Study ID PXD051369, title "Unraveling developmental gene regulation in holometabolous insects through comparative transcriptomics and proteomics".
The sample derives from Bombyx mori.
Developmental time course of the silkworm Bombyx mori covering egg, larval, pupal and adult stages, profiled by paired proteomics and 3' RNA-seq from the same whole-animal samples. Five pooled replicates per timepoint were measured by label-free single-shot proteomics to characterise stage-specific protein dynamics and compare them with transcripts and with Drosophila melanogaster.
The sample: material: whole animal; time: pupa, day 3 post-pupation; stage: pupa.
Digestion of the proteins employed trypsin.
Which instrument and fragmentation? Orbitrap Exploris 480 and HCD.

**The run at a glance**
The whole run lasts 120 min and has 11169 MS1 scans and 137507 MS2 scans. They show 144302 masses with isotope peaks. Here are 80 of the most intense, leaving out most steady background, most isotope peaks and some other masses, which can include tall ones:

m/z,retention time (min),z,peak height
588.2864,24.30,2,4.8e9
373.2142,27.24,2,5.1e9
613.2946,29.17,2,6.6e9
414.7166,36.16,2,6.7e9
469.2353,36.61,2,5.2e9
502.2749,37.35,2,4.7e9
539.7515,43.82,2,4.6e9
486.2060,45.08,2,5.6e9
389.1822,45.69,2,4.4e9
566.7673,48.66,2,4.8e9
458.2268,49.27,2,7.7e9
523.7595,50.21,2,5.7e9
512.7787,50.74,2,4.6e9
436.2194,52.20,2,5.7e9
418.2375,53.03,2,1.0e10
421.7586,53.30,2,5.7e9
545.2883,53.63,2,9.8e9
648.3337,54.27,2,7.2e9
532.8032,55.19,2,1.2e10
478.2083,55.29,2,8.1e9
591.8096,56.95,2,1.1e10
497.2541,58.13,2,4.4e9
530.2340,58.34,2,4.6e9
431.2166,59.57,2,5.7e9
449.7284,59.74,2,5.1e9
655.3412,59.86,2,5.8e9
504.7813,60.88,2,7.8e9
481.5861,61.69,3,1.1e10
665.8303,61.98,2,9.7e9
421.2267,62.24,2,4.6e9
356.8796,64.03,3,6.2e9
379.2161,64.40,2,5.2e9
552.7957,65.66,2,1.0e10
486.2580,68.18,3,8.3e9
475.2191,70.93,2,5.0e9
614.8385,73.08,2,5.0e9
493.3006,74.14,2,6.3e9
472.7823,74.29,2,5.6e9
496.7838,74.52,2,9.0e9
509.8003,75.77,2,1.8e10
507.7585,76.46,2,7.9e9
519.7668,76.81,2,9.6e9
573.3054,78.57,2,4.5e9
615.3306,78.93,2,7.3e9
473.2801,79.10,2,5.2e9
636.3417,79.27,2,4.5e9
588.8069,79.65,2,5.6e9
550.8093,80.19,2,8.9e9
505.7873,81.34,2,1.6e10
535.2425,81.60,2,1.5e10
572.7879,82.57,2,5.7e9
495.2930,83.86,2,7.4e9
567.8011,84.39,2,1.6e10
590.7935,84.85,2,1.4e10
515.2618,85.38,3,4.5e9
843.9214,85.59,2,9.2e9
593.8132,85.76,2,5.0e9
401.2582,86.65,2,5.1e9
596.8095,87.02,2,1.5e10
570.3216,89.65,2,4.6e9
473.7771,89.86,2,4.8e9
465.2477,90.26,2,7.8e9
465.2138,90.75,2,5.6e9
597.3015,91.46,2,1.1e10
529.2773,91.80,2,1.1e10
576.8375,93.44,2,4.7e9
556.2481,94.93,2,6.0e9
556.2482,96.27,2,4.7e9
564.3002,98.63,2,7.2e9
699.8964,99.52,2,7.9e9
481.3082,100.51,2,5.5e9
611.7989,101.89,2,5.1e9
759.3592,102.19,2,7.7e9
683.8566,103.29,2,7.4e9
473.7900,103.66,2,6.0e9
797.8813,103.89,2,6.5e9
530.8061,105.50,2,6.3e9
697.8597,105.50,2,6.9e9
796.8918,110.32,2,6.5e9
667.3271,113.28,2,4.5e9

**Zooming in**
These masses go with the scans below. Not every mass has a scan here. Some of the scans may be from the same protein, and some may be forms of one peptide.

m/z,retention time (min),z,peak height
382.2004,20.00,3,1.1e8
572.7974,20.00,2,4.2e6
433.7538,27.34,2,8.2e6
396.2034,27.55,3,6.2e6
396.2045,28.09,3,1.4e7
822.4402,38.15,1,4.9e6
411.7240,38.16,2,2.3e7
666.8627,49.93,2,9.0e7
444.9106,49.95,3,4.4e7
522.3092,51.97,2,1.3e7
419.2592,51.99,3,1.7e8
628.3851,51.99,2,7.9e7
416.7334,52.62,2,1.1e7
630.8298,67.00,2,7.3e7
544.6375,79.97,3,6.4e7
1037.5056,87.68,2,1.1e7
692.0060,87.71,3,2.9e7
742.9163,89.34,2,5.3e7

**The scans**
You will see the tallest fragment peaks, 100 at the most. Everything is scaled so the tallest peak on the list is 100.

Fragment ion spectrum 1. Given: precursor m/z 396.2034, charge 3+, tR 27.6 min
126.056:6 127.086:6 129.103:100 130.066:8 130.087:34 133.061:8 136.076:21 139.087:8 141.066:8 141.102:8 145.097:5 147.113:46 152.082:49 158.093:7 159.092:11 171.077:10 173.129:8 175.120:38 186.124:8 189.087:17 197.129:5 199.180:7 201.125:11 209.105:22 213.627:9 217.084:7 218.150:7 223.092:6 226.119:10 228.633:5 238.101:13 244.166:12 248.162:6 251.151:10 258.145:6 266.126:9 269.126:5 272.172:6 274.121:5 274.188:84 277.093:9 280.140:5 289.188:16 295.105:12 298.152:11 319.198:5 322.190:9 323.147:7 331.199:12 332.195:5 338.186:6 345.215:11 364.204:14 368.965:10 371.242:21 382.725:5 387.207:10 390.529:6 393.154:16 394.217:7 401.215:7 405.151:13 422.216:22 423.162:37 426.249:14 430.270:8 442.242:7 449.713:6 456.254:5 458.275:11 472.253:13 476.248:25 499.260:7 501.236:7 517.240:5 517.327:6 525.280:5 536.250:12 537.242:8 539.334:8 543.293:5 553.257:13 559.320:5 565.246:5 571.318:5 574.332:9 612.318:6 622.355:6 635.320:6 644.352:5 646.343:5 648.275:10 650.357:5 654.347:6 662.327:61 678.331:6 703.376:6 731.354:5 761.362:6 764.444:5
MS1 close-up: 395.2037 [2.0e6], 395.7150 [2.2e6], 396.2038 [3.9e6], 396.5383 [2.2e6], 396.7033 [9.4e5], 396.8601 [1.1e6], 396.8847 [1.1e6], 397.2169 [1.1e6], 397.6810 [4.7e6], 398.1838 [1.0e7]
Putative IDs:
  [+42.0106]-HDQPQLHAAK - moderate, 70%
Source protein: Cuticle protein (bmwcp2, Q9BPR7), if the peptide is right
Explained peaks:
  129.103 y1-H2O
  130.087 y1-NH3
  145.097 y3²⁺
  147.113 y1
  152.082 a1
  201.125 y2-NH3
  213.627 y4²⁺
  218.150 y2
  277.093 b2-H2O
  280.140 HAA internal
  289.188 y3
  295.105 b2
  322.190 LHA internal
  382.725 y7²⁺
  390.529 parent-NH3³⁺
  405.151 b3-H2O
  423.162 b3
  426.249 y4
  449.713 b7²⁺
  539.334 y5
  648.275 b5
  650.357 y6-NH3
  761.362 b6
  764.444 y7

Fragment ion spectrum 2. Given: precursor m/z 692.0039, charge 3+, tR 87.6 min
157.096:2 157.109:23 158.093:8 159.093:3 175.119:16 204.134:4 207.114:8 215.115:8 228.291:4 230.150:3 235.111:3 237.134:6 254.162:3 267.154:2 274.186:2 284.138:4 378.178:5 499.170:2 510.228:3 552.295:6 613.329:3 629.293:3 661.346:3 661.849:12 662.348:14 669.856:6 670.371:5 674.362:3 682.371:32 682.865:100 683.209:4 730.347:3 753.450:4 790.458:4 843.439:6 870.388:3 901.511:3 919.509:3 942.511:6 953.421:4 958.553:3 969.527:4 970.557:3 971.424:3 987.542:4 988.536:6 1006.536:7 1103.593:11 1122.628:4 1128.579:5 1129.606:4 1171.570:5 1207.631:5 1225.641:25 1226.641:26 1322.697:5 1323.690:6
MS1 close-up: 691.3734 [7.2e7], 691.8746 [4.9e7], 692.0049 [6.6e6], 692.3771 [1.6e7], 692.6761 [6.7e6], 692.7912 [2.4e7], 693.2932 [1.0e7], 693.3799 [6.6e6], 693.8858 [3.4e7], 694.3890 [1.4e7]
Putative IDs:
  GTDHVC[+57.0215]SLTPSEFQQLVR - high, 90%
Source protein: PseI/NeuA/B-like domain-containing protein (101744099, A0A8R2AUF9)
Explained peaks:
  157.109 y1-H2O
  158.093 y1-NH3
  175.119 y1
  274.186 y2
  510.228 b5
  552.295 y9²⁺
  790.458 y6
  870.388 b8
  919.509 y7
  953.421 b9-H2O
  971.424 b9
  988.536 y8-H2O
  1006.536 y8
  1103.593 y9
Probably mixed in: RPWVLTFSYGR (2+, m/z 691.37): b2 254.162, y6 730.347, y7 843.439, y8 942.511, b8 987.542, y9 1128.579, b10 1207.631, y10 1225.641

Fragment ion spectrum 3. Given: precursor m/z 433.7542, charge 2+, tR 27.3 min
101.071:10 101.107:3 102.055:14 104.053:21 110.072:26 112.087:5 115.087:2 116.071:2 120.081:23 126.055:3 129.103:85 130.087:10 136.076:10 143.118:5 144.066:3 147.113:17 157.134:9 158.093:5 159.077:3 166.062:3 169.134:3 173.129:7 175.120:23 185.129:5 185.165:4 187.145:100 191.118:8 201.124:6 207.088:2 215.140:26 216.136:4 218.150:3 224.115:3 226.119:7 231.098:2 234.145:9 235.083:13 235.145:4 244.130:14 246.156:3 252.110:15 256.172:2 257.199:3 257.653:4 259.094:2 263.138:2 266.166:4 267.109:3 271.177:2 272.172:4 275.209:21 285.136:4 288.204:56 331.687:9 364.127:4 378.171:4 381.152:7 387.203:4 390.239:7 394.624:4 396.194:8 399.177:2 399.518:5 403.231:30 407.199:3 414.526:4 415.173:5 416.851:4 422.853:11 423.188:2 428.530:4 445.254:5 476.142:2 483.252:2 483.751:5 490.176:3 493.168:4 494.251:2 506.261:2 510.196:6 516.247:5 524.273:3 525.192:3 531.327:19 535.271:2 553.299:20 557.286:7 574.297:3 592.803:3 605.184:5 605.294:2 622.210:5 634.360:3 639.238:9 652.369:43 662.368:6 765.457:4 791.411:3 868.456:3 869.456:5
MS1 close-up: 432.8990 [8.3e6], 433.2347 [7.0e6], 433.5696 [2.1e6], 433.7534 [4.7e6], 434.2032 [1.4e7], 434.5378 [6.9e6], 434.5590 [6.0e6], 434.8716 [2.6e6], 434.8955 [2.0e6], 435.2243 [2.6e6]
Putative IDs:
  TLVYDKK - very high, 99%
Source protein: PseI/NeuA/B-like domain-containing protein (101744099, A0A8R2AUF9)
Explained peaks:
  101.107 imm K
  129.103 y1-H2O
  130.087 y1-NH3
  136.076 imm Y
  147.113 y1
  187.145 a2
  215.140 b2
  257.199 y2-H2O
  275.209 y2
  390.239 y3
  506.261 VYDK internal
  553.299 y4
  634.360 y5-H2O
  652.369 y5
  765.457 y6
Probably mixed in: NHEEEMKDLR (3+, m/z 434.20): y1 175.120, b2 252.110, y2 288.204, b3 381.152, y3 403.231, b4 510.196, y4 531.327, b5 639.238, y5 662.368, y6 791.411

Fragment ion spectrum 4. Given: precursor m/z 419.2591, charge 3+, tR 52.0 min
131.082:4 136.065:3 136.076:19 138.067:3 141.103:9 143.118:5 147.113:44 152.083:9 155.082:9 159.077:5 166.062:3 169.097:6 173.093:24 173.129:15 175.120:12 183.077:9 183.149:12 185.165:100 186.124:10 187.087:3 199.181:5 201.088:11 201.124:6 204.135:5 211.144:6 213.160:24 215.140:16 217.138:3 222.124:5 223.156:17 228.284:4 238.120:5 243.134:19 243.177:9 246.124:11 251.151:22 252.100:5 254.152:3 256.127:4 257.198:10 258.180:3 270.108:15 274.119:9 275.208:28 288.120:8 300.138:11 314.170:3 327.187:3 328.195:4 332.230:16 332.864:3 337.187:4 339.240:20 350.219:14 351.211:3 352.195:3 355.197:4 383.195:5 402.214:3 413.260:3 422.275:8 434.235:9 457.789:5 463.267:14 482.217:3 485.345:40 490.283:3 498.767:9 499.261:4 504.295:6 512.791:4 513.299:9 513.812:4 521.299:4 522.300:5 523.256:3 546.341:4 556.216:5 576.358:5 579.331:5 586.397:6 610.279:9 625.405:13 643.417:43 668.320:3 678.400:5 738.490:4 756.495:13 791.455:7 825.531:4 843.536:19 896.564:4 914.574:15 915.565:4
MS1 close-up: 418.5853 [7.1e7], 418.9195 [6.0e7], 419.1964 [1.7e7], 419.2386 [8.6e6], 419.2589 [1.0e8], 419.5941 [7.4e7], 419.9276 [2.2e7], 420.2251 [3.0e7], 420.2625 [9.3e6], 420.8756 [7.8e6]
Putative IDs:
  VIEASLGTPIKK - very high, 99%
Source protein: PseI/NeuA/B-like domain-containing protein (101744099, A0A8R2AUF9)
Explained peaks:
  131.082 AS-CO internal
  147.113 y1
  159.077 AS internal
  173.093 EA-CO internal
  173.129 SL-CO internal
  183.077 EA-H2O internal
  183.149 PI-CO internal
  185.165 a2
  201.088 EA internal
  201.124 SL internal
  211.144 PI internal
  213.160 b2
  215.140 IE-CO internal
  243.134 IE internal
  243.177 y4²⁺
  257.198 y2-H2O
  258.180 y2-NH3
  270.108 EAS-H2O internal
  275.208 y2
  288.120 EAS internal
  314.170 IEA internal
  339.240 PIK internal
  413.260 parent-H2O³⁺
  422.275 y8²⁺
  457.789 y9²⁺
  485.345 y4
  513.299 y10-H2O²⁺
  522.300 y10²⁺
  586.397 y5
  625.405 y6-H2O
  643.417 y6
  738.490 y7-H2O
  756.495 y7
  825.531 y8-H2O
  843.536 y8
  896.564 y9-H2O
  914.574 y9

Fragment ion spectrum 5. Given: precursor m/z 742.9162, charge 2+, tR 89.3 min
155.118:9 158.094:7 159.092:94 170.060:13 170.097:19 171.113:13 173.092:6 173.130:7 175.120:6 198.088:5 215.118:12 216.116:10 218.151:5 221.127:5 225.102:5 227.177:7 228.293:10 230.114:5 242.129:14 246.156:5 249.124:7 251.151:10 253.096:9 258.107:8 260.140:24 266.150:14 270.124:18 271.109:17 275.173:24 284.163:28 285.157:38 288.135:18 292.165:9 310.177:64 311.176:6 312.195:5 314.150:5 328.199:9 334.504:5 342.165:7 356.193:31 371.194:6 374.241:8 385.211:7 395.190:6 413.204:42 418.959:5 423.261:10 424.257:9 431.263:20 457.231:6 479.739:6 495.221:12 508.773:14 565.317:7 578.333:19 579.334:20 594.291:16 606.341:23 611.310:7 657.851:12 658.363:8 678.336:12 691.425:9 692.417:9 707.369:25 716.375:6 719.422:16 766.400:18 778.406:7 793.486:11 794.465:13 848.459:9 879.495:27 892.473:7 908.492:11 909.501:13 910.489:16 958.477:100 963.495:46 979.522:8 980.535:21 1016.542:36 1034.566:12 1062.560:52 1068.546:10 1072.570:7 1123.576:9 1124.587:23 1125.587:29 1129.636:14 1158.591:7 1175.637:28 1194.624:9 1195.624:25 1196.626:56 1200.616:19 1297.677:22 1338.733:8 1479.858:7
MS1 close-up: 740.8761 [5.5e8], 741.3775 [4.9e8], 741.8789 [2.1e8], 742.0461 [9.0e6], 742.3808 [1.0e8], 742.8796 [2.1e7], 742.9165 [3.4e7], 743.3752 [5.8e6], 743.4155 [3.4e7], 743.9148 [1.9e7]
Putative IDs:
  GLNALHLEDVIYK - high, 90%
Source protein: PseI/NeuA/B-like domain-containing protein (101744099, A0A8R2AUF9)
Explained peaks:
  171.113 b2
  285.157 b3
  292.165 y2-H2O
  310.177 y2
  328.199 a4
  356.193 b4
  423.261 y3
  457.231 LEDV internal
  495.221 HLED internal
  508.773 y8²⁺
  565.317 y9²⁺
  606.341 b6
  657.851 y11²⁺
  691.425 a7
  719.422 b7
  766.400 y6
  848.459 b8
  879.495 y7
  963.495 b9
  1016.542 y8
  1034.566 a10
  1062.560 b10
  1129.636 y9
  1175.637 b11
  1297.677 y11-NH3

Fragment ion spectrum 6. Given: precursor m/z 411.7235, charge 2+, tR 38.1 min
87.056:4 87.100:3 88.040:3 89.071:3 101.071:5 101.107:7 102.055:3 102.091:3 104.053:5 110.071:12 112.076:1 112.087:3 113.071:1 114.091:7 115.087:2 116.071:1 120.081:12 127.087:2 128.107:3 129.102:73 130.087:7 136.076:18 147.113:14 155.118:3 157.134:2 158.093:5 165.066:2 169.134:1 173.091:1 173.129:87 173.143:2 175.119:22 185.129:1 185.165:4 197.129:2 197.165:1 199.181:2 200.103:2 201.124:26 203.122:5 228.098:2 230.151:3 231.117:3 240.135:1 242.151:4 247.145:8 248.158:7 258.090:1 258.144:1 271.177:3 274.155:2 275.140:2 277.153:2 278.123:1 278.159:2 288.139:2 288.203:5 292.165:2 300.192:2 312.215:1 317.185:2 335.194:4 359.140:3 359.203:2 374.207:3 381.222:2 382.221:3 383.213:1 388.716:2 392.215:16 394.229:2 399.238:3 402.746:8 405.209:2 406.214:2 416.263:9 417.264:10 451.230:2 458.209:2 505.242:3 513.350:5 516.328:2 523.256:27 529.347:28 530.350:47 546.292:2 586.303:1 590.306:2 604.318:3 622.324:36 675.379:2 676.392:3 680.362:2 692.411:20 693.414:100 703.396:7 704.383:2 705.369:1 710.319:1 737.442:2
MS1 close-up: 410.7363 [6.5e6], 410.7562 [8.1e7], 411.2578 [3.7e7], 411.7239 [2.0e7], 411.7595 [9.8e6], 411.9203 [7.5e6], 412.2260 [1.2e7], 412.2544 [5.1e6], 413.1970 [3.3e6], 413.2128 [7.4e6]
Putative IDs:
  SLVMGSTK - very high, 99%
Source protein: PseI/NeuA/B-like domain-containing protein (101744099, A0A8R2AUF9)
Explained peaks:
  101.107 imm K
  104.053 imm M
  129.102 y1-H2O
  130.087 y1-NH3
  147.113 y1
  173.129 a2
  201.124 b2
  230.151 y2-H2O
  248.158 y2
  288.139 VMG internal
  300.192 b3
  317.185 y3-H2O
  335.194 y3
  359.203 y7-H2O²⁺
  374.207 y4-H2O
  392.215 y4
  505.242 y5-H2O
  523.256 y5
  604.318 y6-H2O
  622.324 y6

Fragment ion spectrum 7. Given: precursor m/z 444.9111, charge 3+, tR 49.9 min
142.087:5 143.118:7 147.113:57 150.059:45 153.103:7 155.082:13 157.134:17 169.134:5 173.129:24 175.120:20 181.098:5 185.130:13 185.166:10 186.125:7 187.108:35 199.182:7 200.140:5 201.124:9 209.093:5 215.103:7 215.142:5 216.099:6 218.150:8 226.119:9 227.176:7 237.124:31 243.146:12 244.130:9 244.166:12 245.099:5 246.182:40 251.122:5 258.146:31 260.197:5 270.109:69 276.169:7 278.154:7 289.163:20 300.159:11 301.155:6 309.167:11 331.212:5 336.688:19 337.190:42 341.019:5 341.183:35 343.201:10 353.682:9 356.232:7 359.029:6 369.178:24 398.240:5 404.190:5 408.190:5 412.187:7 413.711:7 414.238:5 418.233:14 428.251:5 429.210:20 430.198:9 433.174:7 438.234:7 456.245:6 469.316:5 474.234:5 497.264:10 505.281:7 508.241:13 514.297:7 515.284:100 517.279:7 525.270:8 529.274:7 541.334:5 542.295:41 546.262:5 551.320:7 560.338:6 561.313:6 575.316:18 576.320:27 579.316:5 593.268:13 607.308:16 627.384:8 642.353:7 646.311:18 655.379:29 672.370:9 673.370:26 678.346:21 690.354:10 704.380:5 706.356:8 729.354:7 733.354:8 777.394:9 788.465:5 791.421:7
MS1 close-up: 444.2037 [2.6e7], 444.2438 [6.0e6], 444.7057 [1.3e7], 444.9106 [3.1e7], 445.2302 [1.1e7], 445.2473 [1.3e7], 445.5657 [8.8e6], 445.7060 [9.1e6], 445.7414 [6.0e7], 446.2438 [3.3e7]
Putative IDs:
  NKGEILYPGDVK - very high, 99%
Source protein: PseI/NeuA/B-like domain-containing protein (101744099, A0A8R2AUF9)
Explained peaks:
  147.113 y1
  226.119 b2-NH3
  243.146 b2
  246.182 y2
  258.146 y5²⁺
  270.109 PGD internal
  343.201 y3-H2O
  369.178 PGDV internal
  412.187 b4-NH3
  418.233 y4
  428.251 KGEI internal
  429.210 b4
  433.174 YPGD internal
  514.297 a5
  515.284 y5
  517.279 y9²⁺
  525.270 b5-NH3
  542.295 b5
  627.384 a6
  655.379 b6
  678.346 y6

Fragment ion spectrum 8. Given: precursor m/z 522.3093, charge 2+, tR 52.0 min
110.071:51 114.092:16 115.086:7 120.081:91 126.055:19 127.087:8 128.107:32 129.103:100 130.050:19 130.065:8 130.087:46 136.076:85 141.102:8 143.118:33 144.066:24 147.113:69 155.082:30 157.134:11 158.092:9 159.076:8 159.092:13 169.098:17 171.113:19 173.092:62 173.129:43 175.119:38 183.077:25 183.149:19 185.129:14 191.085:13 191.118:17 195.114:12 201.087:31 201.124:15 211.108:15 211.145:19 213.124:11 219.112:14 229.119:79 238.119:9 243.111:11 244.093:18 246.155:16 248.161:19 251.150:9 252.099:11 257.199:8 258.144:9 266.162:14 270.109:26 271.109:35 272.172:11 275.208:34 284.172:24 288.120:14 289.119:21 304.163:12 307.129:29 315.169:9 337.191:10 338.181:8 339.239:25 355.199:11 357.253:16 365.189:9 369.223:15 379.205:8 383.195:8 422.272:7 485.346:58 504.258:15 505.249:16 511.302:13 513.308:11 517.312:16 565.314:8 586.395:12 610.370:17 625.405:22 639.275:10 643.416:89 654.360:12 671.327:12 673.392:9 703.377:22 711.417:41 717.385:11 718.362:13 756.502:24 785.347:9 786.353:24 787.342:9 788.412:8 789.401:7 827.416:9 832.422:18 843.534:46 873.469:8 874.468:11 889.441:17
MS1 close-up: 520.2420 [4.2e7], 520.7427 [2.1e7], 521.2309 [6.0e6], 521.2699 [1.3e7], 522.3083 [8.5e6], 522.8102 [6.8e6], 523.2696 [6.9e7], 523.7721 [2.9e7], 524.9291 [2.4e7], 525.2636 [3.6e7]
Compared with scan 4, the neutral mass is about 212.15 Da lighter. The two peak together, so the shorter may have broken off the longer in the ion source. The peaks in common include that scan's y1, y2, y4, y5, y6, y7, y8 and y8²⁺.
Putative IDs:
  EASLGTPIKK - very high, 99%
Source protein: PseI/NeuA/B-like domain-containing protein (101744099, A0A8R2AUF9)
Explained peaks:
  129.103 y1-H2O
  130.087 y1-NH3
  147.113 y1
  173.092 a2
  183.077 b2-H2O
  201.087 b2
  257.199 y2-H2O
  258.144 SLG internal
  270.109 b3-H2O
  275.208 y2
  288.120 b3
  339.239 PIK internal
  383.195 b4-H2O
  422.272 y8²⁺
  485.346 y4
  513.308 parent-H2O²⁺
  586.395 y5
  625.405 y6-H2O
  643.416 y6
  756.502 y7
  843.534 y8

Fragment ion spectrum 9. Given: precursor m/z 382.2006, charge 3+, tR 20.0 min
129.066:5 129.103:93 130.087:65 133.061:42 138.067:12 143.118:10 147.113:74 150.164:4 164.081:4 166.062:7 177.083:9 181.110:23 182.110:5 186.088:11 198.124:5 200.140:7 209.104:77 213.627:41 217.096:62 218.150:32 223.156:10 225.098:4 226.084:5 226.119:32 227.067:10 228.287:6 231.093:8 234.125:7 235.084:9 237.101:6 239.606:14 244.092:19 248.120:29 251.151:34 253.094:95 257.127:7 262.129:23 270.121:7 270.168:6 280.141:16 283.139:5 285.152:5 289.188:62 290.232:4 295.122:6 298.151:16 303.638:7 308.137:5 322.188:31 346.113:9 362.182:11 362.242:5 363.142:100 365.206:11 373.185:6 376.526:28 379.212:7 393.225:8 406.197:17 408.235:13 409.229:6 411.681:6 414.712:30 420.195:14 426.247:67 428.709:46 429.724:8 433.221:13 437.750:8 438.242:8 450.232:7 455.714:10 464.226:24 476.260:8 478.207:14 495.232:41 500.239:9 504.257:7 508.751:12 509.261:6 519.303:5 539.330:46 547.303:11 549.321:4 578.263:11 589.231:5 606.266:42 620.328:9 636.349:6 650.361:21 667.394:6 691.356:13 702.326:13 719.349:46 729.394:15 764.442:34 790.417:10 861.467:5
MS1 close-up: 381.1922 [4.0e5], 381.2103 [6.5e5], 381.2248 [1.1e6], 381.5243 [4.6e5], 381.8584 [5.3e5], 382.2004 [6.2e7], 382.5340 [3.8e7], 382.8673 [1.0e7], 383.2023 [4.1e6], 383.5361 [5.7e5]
Putative IDs:
  HDQPQLHAAK - very high, 99%
Source protein: Cuticle protein (bmwcp2, Q9BPR7)
Explained peaks:
  129.103 y1-H2O
  130.087 y1-NH3
  147.113 y1
  181.110 HA-CO internal
  198.124 QP-CO internal
  200.140 y2-H2O
  209.104 HA internal
  213.627 y4²⁺
  218.150 y2
  223.156 LH-CO internal
  225.098 a2
  226.119 QP internal
  231.093 b4-NH3²⁺
  235.084 b2-H2O
  239.606 b4²⁺
  244.092 DQ internal
  251.151 LH internal
  253.094 b2
  270.168 y5²⁺
  280.141 HAA internal
  289.188 y3
  295.122 b5-NH3²⁺
  303.638 b5²⁺
  322.188 LHA internal
  363.142 b3-H2O
  376.526 parent-NH3³⁺
  379.212 QLH internal
  393.225 LHAA internal
  408.235 y4-H2O
  420.195 b7-NH3²⁺
  426.247 y4
  428.709 b7²⁺
  438.242 y8-NH3²⁺
  455.714 b8-NH3²⁺
  464.226 b8²⁺
  476.260 PQLH internal
  478.207 b4
  539.330 y5
  547.303 PQLHA internal
  606.266 b5
  650.361 y6-NH3
  667.394 y6
  691.356 a6
  702.326 b6-NH3
  719.349 b6
  764.442 y7

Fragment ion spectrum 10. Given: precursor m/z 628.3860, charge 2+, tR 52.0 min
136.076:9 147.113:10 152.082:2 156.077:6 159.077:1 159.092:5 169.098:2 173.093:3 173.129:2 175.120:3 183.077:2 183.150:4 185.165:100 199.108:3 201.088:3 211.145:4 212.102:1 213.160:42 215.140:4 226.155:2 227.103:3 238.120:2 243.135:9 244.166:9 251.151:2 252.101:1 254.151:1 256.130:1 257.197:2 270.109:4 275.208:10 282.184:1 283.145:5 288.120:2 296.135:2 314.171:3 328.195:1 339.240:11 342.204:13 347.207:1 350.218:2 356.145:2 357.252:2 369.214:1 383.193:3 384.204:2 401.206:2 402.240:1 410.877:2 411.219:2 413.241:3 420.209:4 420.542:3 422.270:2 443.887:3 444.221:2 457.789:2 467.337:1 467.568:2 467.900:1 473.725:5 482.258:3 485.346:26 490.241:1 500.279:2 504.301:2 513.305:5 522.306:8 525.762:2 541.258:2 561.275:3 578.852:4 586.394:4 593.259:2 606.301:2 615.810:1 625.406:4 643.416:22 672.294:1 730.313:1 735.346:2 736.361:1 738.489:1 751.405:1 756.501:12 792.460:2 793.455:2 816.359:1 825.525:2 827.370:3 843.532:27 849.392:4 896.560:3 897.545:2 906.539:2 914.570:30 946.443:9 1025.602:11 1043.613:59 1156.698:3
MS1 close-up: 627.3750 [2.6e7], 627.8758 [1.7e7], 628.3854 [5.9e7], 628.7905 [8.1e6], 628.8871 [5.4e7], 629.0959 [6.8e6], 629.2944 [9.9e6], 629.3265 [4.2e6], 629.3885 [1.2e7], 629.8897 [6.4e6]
The same neutral mass as scan 4, at another charge and at about the same time. Shared peaks include that scan's y5, y6, y7, y8, y8²⁺, y9, y9²⁺ and y10²⁺.
Putative IDs:
  VIEASLGTPIKK - very high, 99%
Source protein: PseI/NeuA/B-like domain-containing protein (101744099, A0A8R2AUF9)
Explained peaks:
  147.113 y1
  159.077 AS internal
  173.093 EA-CO internal
  183.077 EA-H2O internal
  183.150 PI-CO internal
  185.165 a2
  199.108 TP internal
  201.088 EA internal
  211.145 PI internal
  213.160 b2
  215.140 IE-CO internal
  238.120 GTP-H2O internal
  243.135 IE internal
  256.130 GTP internal
  257.197 y2-H2O
  270.109 EAS-H2O internal
  275.208 y2
  288.120 EAS internal
  314.171 IEA internal
  339.240 PIK internal
  342.204 b3
  369.214 LGTP internal
  401.206 IEAS internal
  413.241 b4
  422.270 y8²⁺
  457.789 y9²⁺
  467.337 y4-H2O
  482.258 b5-H2O
  485.346 y4
  513.305 y10-H2O²⁺
  522.306 y10²⁺
  578.852 y11²⁺
  586.394 y5
  625.406 y6-H2O
  643.416 y6
  738.489 y7-H2O
  756.501 y7
  825.525 y8-H2O
  843.532 y8
  896.560 y9-H2O
  897.545 y9-NH3
  914.570 y9
  1025.602 y10-H2O
  1043.613 y10
  1156.698 y11
Probably mixed in: YFPNEC[+57.0215]VATR (2+, m/z 628.79): y1 175.120, y3 347.207, y5 606.301, y6 735.346, y7 849.392, y8 946.443

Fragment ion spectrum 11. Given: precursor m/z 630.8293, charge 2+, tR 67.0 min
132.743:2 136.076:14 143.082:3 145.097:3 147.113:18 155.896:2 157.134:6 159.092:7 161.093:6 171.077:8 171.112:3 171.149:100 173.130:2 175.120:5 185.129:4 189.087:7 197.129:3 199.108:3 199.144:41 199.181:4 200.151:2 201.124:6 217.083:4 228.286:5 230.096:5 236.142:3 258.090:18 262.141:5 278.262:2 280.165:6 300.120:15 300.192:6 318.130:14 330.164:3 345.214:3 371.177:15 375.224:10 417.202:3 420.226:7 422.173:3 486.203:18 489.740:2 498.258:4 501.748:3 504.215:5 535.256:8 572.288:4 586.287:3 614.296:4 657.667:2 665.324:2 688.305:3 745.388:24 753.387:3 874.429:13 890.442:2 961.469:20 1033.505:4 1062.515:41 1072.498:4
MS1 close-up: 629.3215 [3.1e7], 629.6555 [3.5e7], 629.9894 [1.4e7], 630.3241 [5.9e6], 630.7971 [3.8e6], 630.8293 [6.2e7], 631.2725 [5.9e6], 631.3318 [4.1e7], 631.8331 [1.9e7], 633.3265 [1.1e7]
Putative IDs:
  VVTSEIPC[+57.0215]IDK - very high, 99%
Source protein: PseI/NeuA/B-like domain-containing protein (101744099, A0A8R2AUF9)
Explained peaks:
  147.113 y1
  161.093 TS-CO internal
  171.077 TS-H2O internal
  171.149 a2
  173.130 VT-CO internal
  189.087 TS internal
  199.144 b2
  201.124 VT internal
  217.083 SE internal
  230.096 PC[+57.0215]-CO internal
  258.090 PC[+57.0215] internal
  262.141 y2
  300.120 TSE-H2O internal
  300.192 b3
  318.130 TSE internal
  330.164 SEI internal
  371.177 IPC[+57.0215] internal
  375.224 y3
  486.203 PC[+57.0215]ID internal
  498.258 b5-H2O
  535.256 y4
  572.288 y10-H2O²⁺
  614.296 y5-H2O
  745.388 y6
  874.429 y7
  961.469 y8
  1062.515 y9

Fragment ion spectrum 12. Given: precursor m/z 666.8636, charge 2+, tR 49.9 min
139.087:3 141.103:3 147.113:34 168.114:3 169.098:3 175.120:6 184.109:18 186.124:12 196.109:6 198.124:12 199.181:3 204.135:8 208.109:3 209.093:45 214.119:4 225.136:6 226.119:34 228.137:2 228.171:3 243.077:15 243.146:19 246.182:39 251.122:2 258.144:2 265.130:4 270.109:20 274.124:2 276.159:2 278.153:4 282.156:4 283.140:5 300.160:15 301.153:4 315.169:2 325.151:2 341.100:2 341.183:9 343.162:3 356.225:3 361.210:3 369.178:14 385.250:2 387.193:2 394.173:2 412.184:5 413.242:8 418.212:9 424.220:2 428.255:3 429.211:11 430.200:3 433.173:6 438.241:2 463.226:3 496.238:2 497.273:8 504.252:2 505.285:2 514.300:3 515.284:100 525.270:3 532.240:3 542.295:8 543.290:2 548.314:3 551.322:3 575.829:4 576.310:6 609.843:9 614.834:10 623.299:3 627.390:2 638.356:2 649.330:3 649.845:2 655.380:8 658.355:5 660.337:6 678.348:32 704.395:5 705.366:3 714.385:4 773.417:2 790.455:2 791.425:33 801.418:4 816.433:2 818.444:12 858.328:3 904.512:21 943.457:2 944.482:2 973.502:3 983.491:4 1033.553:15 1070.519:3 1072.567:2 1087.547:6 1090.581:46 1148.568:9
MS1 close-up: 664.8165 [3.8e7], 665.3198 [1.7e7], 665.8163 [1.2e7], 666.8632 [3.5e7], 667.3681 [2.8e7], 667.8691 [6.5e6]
Same neutral mass as scan 7, at another charge and at about the same time. Shared peaks include scan 7's b2, b4, b5, b6, y1, y2, y5 and y6.
Putative IDs:
  NKGEILYPGDVK - very high, 99%
Source protein: PseI/NeuA/B-like domain-containing protein (101744099, A0A8R2AUF9)
Explained peaks:
  147.113 y1
  186.124 KG internal
  225.136 b2-H2O
  226.119 b2-NH3
  228.171 y2-H2O
  243.146 b2
  246.182 y2
  270.109 PGD internal
  282.156 b3-H2O
  283.140 b3-NH3
  315.169 KGE internal
  361.210 y3
  369.178 PGDV internal
  412.184 b4-NH3
  413.242 GEIL internal
  428.255 KGEI internal
  429.211 b4
  433.173 YPGD internal
  497.273 y5-H2O
  514.300 a5
  515.284 y5
  525.270 b5-NH3
  542.295 b5
  609.843 y11²⁺
  638.356 b6-NH3
  655.380 b6
  658.355 parent-NH3²⁺
  660.337 y6-H2O
  678.348 y6
  773.417 y7-H2O
  791.425 y7
  801.418 b7-NH3
  818.444 b7
  904.512 y8
  1033.553 y9
  1070.519 b10-NH3
  1072.567 y10-H2O
  1087.547 b10
  1090.581 y10

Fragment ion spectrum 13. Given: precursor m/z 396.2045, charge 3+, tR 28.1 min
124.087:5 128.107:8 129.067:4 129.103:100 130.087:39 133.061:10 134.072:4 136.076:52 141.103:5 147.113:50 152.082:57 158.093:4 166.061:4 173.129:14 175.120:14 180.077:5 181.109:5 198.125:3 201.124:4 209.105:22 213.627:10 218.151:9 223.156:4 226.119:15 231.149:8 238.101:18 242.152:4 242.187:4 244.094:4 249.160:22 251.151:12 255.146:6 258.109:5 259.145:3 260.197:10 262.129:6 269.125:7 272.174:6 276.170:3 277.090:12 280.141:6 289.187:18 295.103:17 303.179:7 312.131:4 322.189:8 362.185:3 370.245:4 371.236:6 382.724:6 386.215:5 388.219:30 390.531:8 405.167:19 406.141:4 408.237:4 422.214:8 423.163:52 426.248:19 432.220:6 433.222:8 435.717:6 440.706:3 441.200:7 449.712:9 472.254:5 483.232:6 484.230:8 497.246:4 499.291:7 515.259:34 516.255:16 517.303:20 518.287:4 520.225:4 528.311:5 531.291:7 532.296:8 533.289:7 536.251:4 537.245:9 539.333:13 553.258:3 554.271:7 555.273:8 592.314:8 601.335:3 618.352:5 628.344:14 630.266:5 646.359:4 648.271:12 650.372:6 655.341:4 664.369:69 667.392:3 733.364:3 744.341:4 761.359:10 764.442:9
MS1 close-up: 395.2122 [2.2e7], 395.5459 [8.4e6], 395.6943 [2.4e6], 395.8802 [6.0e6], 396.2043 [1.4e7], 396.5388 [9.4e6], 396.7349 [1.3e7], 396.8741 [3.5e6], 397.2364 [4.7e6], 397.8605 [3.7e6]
Compared with scan 9, the neutral mass is about 42.01 Da heavier. Shared peaks include scan 9's y1, y2, y3, y4, y4²⁺, y5, y6 and y7. Moved by the same mass, divided by the ion's charge: scan 9's b2 to 295.103, b5 to 648.271, b6 to 761.359, b7²⁺ to 449.712.
Putative IDs:
  [+42.0106]-HDQPQLHAAK - moderate, 80%
Source protein: Cuticle protein (bmwcp2, Q9BPR7), if the peptide is right
Explained peaks:
  129.103 y1-H2O
  130.087 y1-NH3
  147.113 y1
  152.082 a1
  180.077 b1
  201.124 y2-NH3
  213.627 y4²⁺
  218.151 y2
  277.090 b2-H2O
  280.141 HAA internal
  289.187 y3
  295.103 b2
  322.189 LHA internal
  382.724 y7²⁺
  390.531 parent-NH3³⁺
  406.141 b3-NH3
  408.237 y4-H2O
  423.163 b3
  426.248 y4
  440.706 b7-H2O²⁺
  441.200 b7-NH3²⁺
  449.712 b7²⁺
  539.333 y5
  630.266 b5-H2O
  648.271 b5
  650.372 y6-NH3
  667.392 y6
  733.364 a6
  744.341 b6-NH3
  761.359 b6
  764.442 y7

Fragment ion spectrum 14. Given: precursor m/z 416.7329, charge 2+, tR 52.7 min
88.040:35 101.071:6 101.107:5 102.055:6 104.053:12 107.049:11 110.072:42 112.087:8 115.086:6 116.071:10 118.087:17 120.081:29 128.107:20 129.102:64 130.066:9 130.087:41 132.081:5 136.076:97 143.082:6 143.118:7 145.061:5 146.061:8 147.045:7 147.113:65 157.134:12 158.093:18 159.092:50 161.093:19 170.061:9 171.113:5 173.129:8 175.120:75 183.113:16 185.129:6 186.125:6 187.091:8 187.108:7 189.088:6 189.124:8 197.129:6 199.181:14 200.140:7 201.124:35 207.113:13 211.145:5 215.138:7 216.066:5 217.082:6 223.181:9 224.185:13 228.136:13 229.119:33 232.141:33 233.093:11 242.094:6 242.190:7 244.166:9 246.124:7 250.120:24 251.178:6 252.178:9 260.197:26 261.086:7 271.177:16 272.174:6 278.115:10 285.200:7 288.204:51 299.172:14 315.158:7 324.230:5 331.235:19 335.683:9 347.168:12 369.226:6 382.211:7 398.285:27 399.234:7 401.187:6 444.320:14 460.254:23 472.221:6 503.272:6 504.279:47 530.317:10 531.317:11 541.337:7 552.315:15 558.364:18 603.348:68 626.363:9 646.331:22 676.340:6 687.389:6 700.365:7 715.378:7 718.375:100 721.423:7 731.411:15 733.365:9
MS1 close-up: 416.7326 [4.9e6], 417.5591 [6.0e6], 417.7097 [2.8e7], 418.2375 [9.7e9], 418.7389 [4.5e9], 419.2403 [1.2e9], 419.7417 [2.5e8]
Putative IDs: no reliable match

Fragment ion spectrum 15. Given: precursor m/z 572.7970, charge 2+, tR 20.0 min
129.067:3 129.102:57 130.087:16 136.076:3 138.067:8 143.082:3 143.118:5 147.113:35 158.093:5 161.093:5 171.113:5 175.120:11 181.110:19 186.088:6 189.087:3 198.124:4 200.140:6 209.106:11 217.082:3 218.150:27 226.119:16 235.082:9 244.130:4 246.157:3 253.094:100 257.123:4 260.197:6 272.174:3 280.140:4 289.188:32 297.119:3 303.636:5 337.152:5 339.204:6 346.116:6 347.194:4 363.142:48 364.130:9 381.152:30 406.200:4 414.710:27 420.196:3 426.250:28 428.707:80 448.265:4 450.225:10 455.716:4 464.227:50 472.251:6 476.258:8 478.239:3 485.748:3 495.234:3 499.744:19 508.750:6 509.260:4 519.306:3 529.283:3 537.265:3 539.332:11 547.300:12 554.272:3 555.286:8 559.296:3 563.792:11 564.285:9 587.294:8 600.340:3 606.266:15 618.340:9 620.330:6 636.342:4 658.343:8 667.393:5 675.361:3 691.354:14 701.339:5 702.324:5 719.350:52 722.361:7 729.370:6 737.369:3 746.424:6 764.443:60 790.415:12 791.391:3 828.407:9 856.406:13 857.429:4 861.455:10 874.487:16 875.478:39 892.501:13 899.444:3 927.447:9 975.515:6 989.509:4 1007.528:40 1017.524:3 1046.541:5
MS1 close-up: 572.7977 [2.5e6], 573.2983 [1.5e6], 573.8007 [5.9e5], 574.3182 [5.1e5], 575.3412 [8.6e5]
Same neutral mass as scan 9, at another charge and at about the same time. Recurring here: that scan's b8²⁺, y1, y2, y3, y4, y5, y6 and y7.
Putative IDs:
  HDQPQLHAAK - very high, 99%
Source protein: Cuticle protein (bmwcp2, Q9BPR7)
Explained peaks:
  129.102 y1-H2O
  130.087 y1-NH3
  143.082 AA internal
  147.113 y1
  198.124 QP-CO internal
  200.140 y2-H2O
  218.150 y2
  226.119 QP internal
  235.082 b2-H2O
  253.094 b2
  280.140 HAA internal
  289.188 y3
  303.636 b5²⁺
  339.204 PQL internal
  363.142 b3-H2O
  364.130 b3-NH3
  381.152 b3
  420.196 b7-NH3²⁺
  426.250 y4
  428.707 b7²⁺
  455.716 b8-NH3²⁺
  464.227 b8²⁺
  499.744 b9²⁺
  539.332 y5
  547.300 PQLHA internal
  563.792 parent-H2O²⁺
  564.285 parent-NH3²⁺
  606.266 b5
  618.340 PQLHAA internal
  667.393 y6
  691.354 a6
  701.339 b6-H2O
  702.324 b6-NH3
  719.350 b6
  764.443 y7
  828.407 a7
  856.406 b7
  875.478 y8-NH3
  892.501 y8
  899.444 a8
  927.447 b8
  989.509 y9-H2O
  1007.528 y9

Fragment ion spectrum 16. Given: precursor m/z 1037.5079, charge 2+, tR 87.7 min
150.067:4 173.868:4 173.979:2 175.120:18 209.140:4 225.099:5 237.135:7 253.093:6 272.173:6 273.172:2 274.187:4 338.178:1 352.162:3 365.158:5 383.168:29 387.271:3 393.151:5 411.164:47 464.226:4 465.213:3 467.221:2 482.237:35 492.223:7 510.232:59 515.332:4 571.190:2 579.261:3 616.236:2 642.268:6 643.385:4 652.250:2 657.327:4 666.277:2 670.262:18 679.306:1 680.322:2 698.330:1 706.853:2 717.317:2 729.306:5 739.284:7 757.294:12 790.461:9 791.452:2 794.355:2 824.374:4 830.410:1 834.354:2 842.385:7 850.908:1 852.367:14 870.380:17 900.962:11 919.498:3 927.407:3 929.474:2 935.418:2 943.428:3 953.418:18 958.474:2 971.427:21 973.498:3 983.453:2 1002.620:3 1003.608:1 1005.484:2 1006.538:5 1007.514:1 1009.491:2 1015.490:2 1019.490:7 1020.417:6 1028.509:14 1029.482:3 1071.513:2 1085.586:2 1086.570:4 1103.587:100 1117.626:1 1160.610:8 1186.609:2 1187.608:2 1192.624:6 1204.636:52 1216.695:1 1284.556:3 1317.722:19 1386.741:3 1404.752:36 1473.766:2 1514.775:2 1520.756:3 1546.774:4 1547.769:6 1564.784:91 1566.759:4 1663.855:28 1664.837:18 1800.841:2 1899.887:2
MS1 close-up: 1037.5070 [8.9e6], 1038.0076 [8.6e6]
Same neutral mass as scan 2, at another charge and at about the same time. Shared peaks include scan 2's b8, b9, y1, y2, y6, y7, y8 and y9.
Putative IDs:
  GTDHVC[+57.0215]SLTPSEFQQLVR - very high, 99%
Source protein: PseI/NeuA/B-like domain-containing protein (101744099, A0A8R2AUF9)
Explained peaks:
  175.120 y1
  209.140 HV-CO internal
  225.099 DH-CO internal
  237.135 HV internal
  253.093 DH internal
  274.187 y2
  352.162 DHV internal
  383.168 a4
  387.271 y3
  393.151 b4-H2O
  411.164 b4
  482.237 a5
  492.223 b5-H2O
  510.232 b5
  515.332 y4
  642.268 a6
  643.385 y5
  652.250 b6-H2O
  670.262 b6
  739.284 b7-H2O
  757.294 b7
  790.461 y6
  842.385 a8
  852.367 b8-H2O
  870.380 b8
  900.962 y15²⁺
  919.498 y7
  943.428 a9
  953.418 b9-H2O
  958.474 y16²⁺
  971.427 b9
  1006.538 y8
  1028.509 parent-H2O²⁺
  1085.586 y9-H2O
  1086.570 y9-NH3
  1103.587 y9
  1187.608 y10-NH3
  1204.636 y10
  1284.556 b12
  1317.722 y11
  1386.741 y12-H2O
  1404.752 y12
  1546.774 y13-H2O
  1547.769 y13-NH3
  1564.784 y13
  1663.855 y14
  1800.841 b16
  1899.887 b17

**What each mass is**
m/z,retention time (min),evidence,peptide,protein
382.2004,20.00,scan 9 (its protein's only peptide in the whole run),HDQPQLHAAK,bmwcp2 (rests on one peptide)
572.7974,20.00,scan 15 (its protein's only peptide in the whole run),HDQPQLHAAK,bmwcp2 (rests on one peptide)
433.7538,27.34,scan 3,TLVYDKK,PseI/NeuA/B-like domain-containing protein (A0A8R2AUF9)
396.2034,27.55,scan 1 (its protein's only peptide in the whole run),[+42.0106]-HDQPQLHAAK (uncertain),"bmwcp2, if the peptide is right (rests on one peptide)"
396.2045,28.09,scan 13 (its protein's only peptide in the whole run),[+42.0106]-HDQPQLHAAK (uncertain),"bmwcp2, if the peptide is right (rests on one peptide)"
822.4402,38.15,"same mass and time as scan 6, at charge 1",SLVMGSTK,PseI/NeuA/B-like domain-containing protein (A0A8R2AUF9)
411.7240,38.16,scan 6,SLVMGSTK,PseI/NeuA/B-like domain-containing protein (A0A8R2AUF9)
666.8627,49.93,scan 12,NKGEILYPGDVK,PseI/NeuA/B-like domain-containing protein (A0A8R2AUF9)
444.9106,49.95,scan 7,NKGEILYPGDVK,PseI/NeuA/B-like domain-containing protein (A0A8R2AUF9)
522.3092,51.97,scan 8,EASLGTPIKK,PseI/NeuA/B-like domain-containing protein (A0A8R2AUF9)
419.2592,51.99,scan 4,VIEASLGTPIKK,PseI/NeuA/B-like domain-containing protein (A0A8R2AUF9)
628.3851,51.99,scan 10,VIEASLGTPIKK,PseI/NeuA/B-like domain-containing protein (A0A8R2AUF9)
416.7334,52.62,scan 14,no label,-
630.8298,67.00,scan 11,VVTSEIPC[+57.0215]IDK,PseI/NeuA/B-like domain-containing protein (A0A8R2AUF9)
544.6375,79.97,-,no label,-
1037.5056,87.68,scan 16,GTDHVC[+57.0215]SLTPSEFQQLVR,PseI/NeuA/B-like domain-containing protein (A0A8R2AUF9)
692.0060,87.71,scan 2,GTDHVC[+57.0215]SLTPSEFQQLVR,PseI/NeuA/B-like domain-containing protein (A0A8R2AUF9)
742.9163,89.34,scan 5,GLNALHLEDVIYK,PseI/NeuA/B-like domain-containing protein (A0A8R2AUF9)

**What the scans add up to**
- Scans 2, 3, 4, 5, 6, 7, 8, 10, 11, 12 and 16: 8 peptides of PseI/NeuA/B-like domain-containing protein (101744099, A0A8R2AUF9). These scans cover residues 245-262, 266-288, 292-311 and 319-338 of its 349 residues.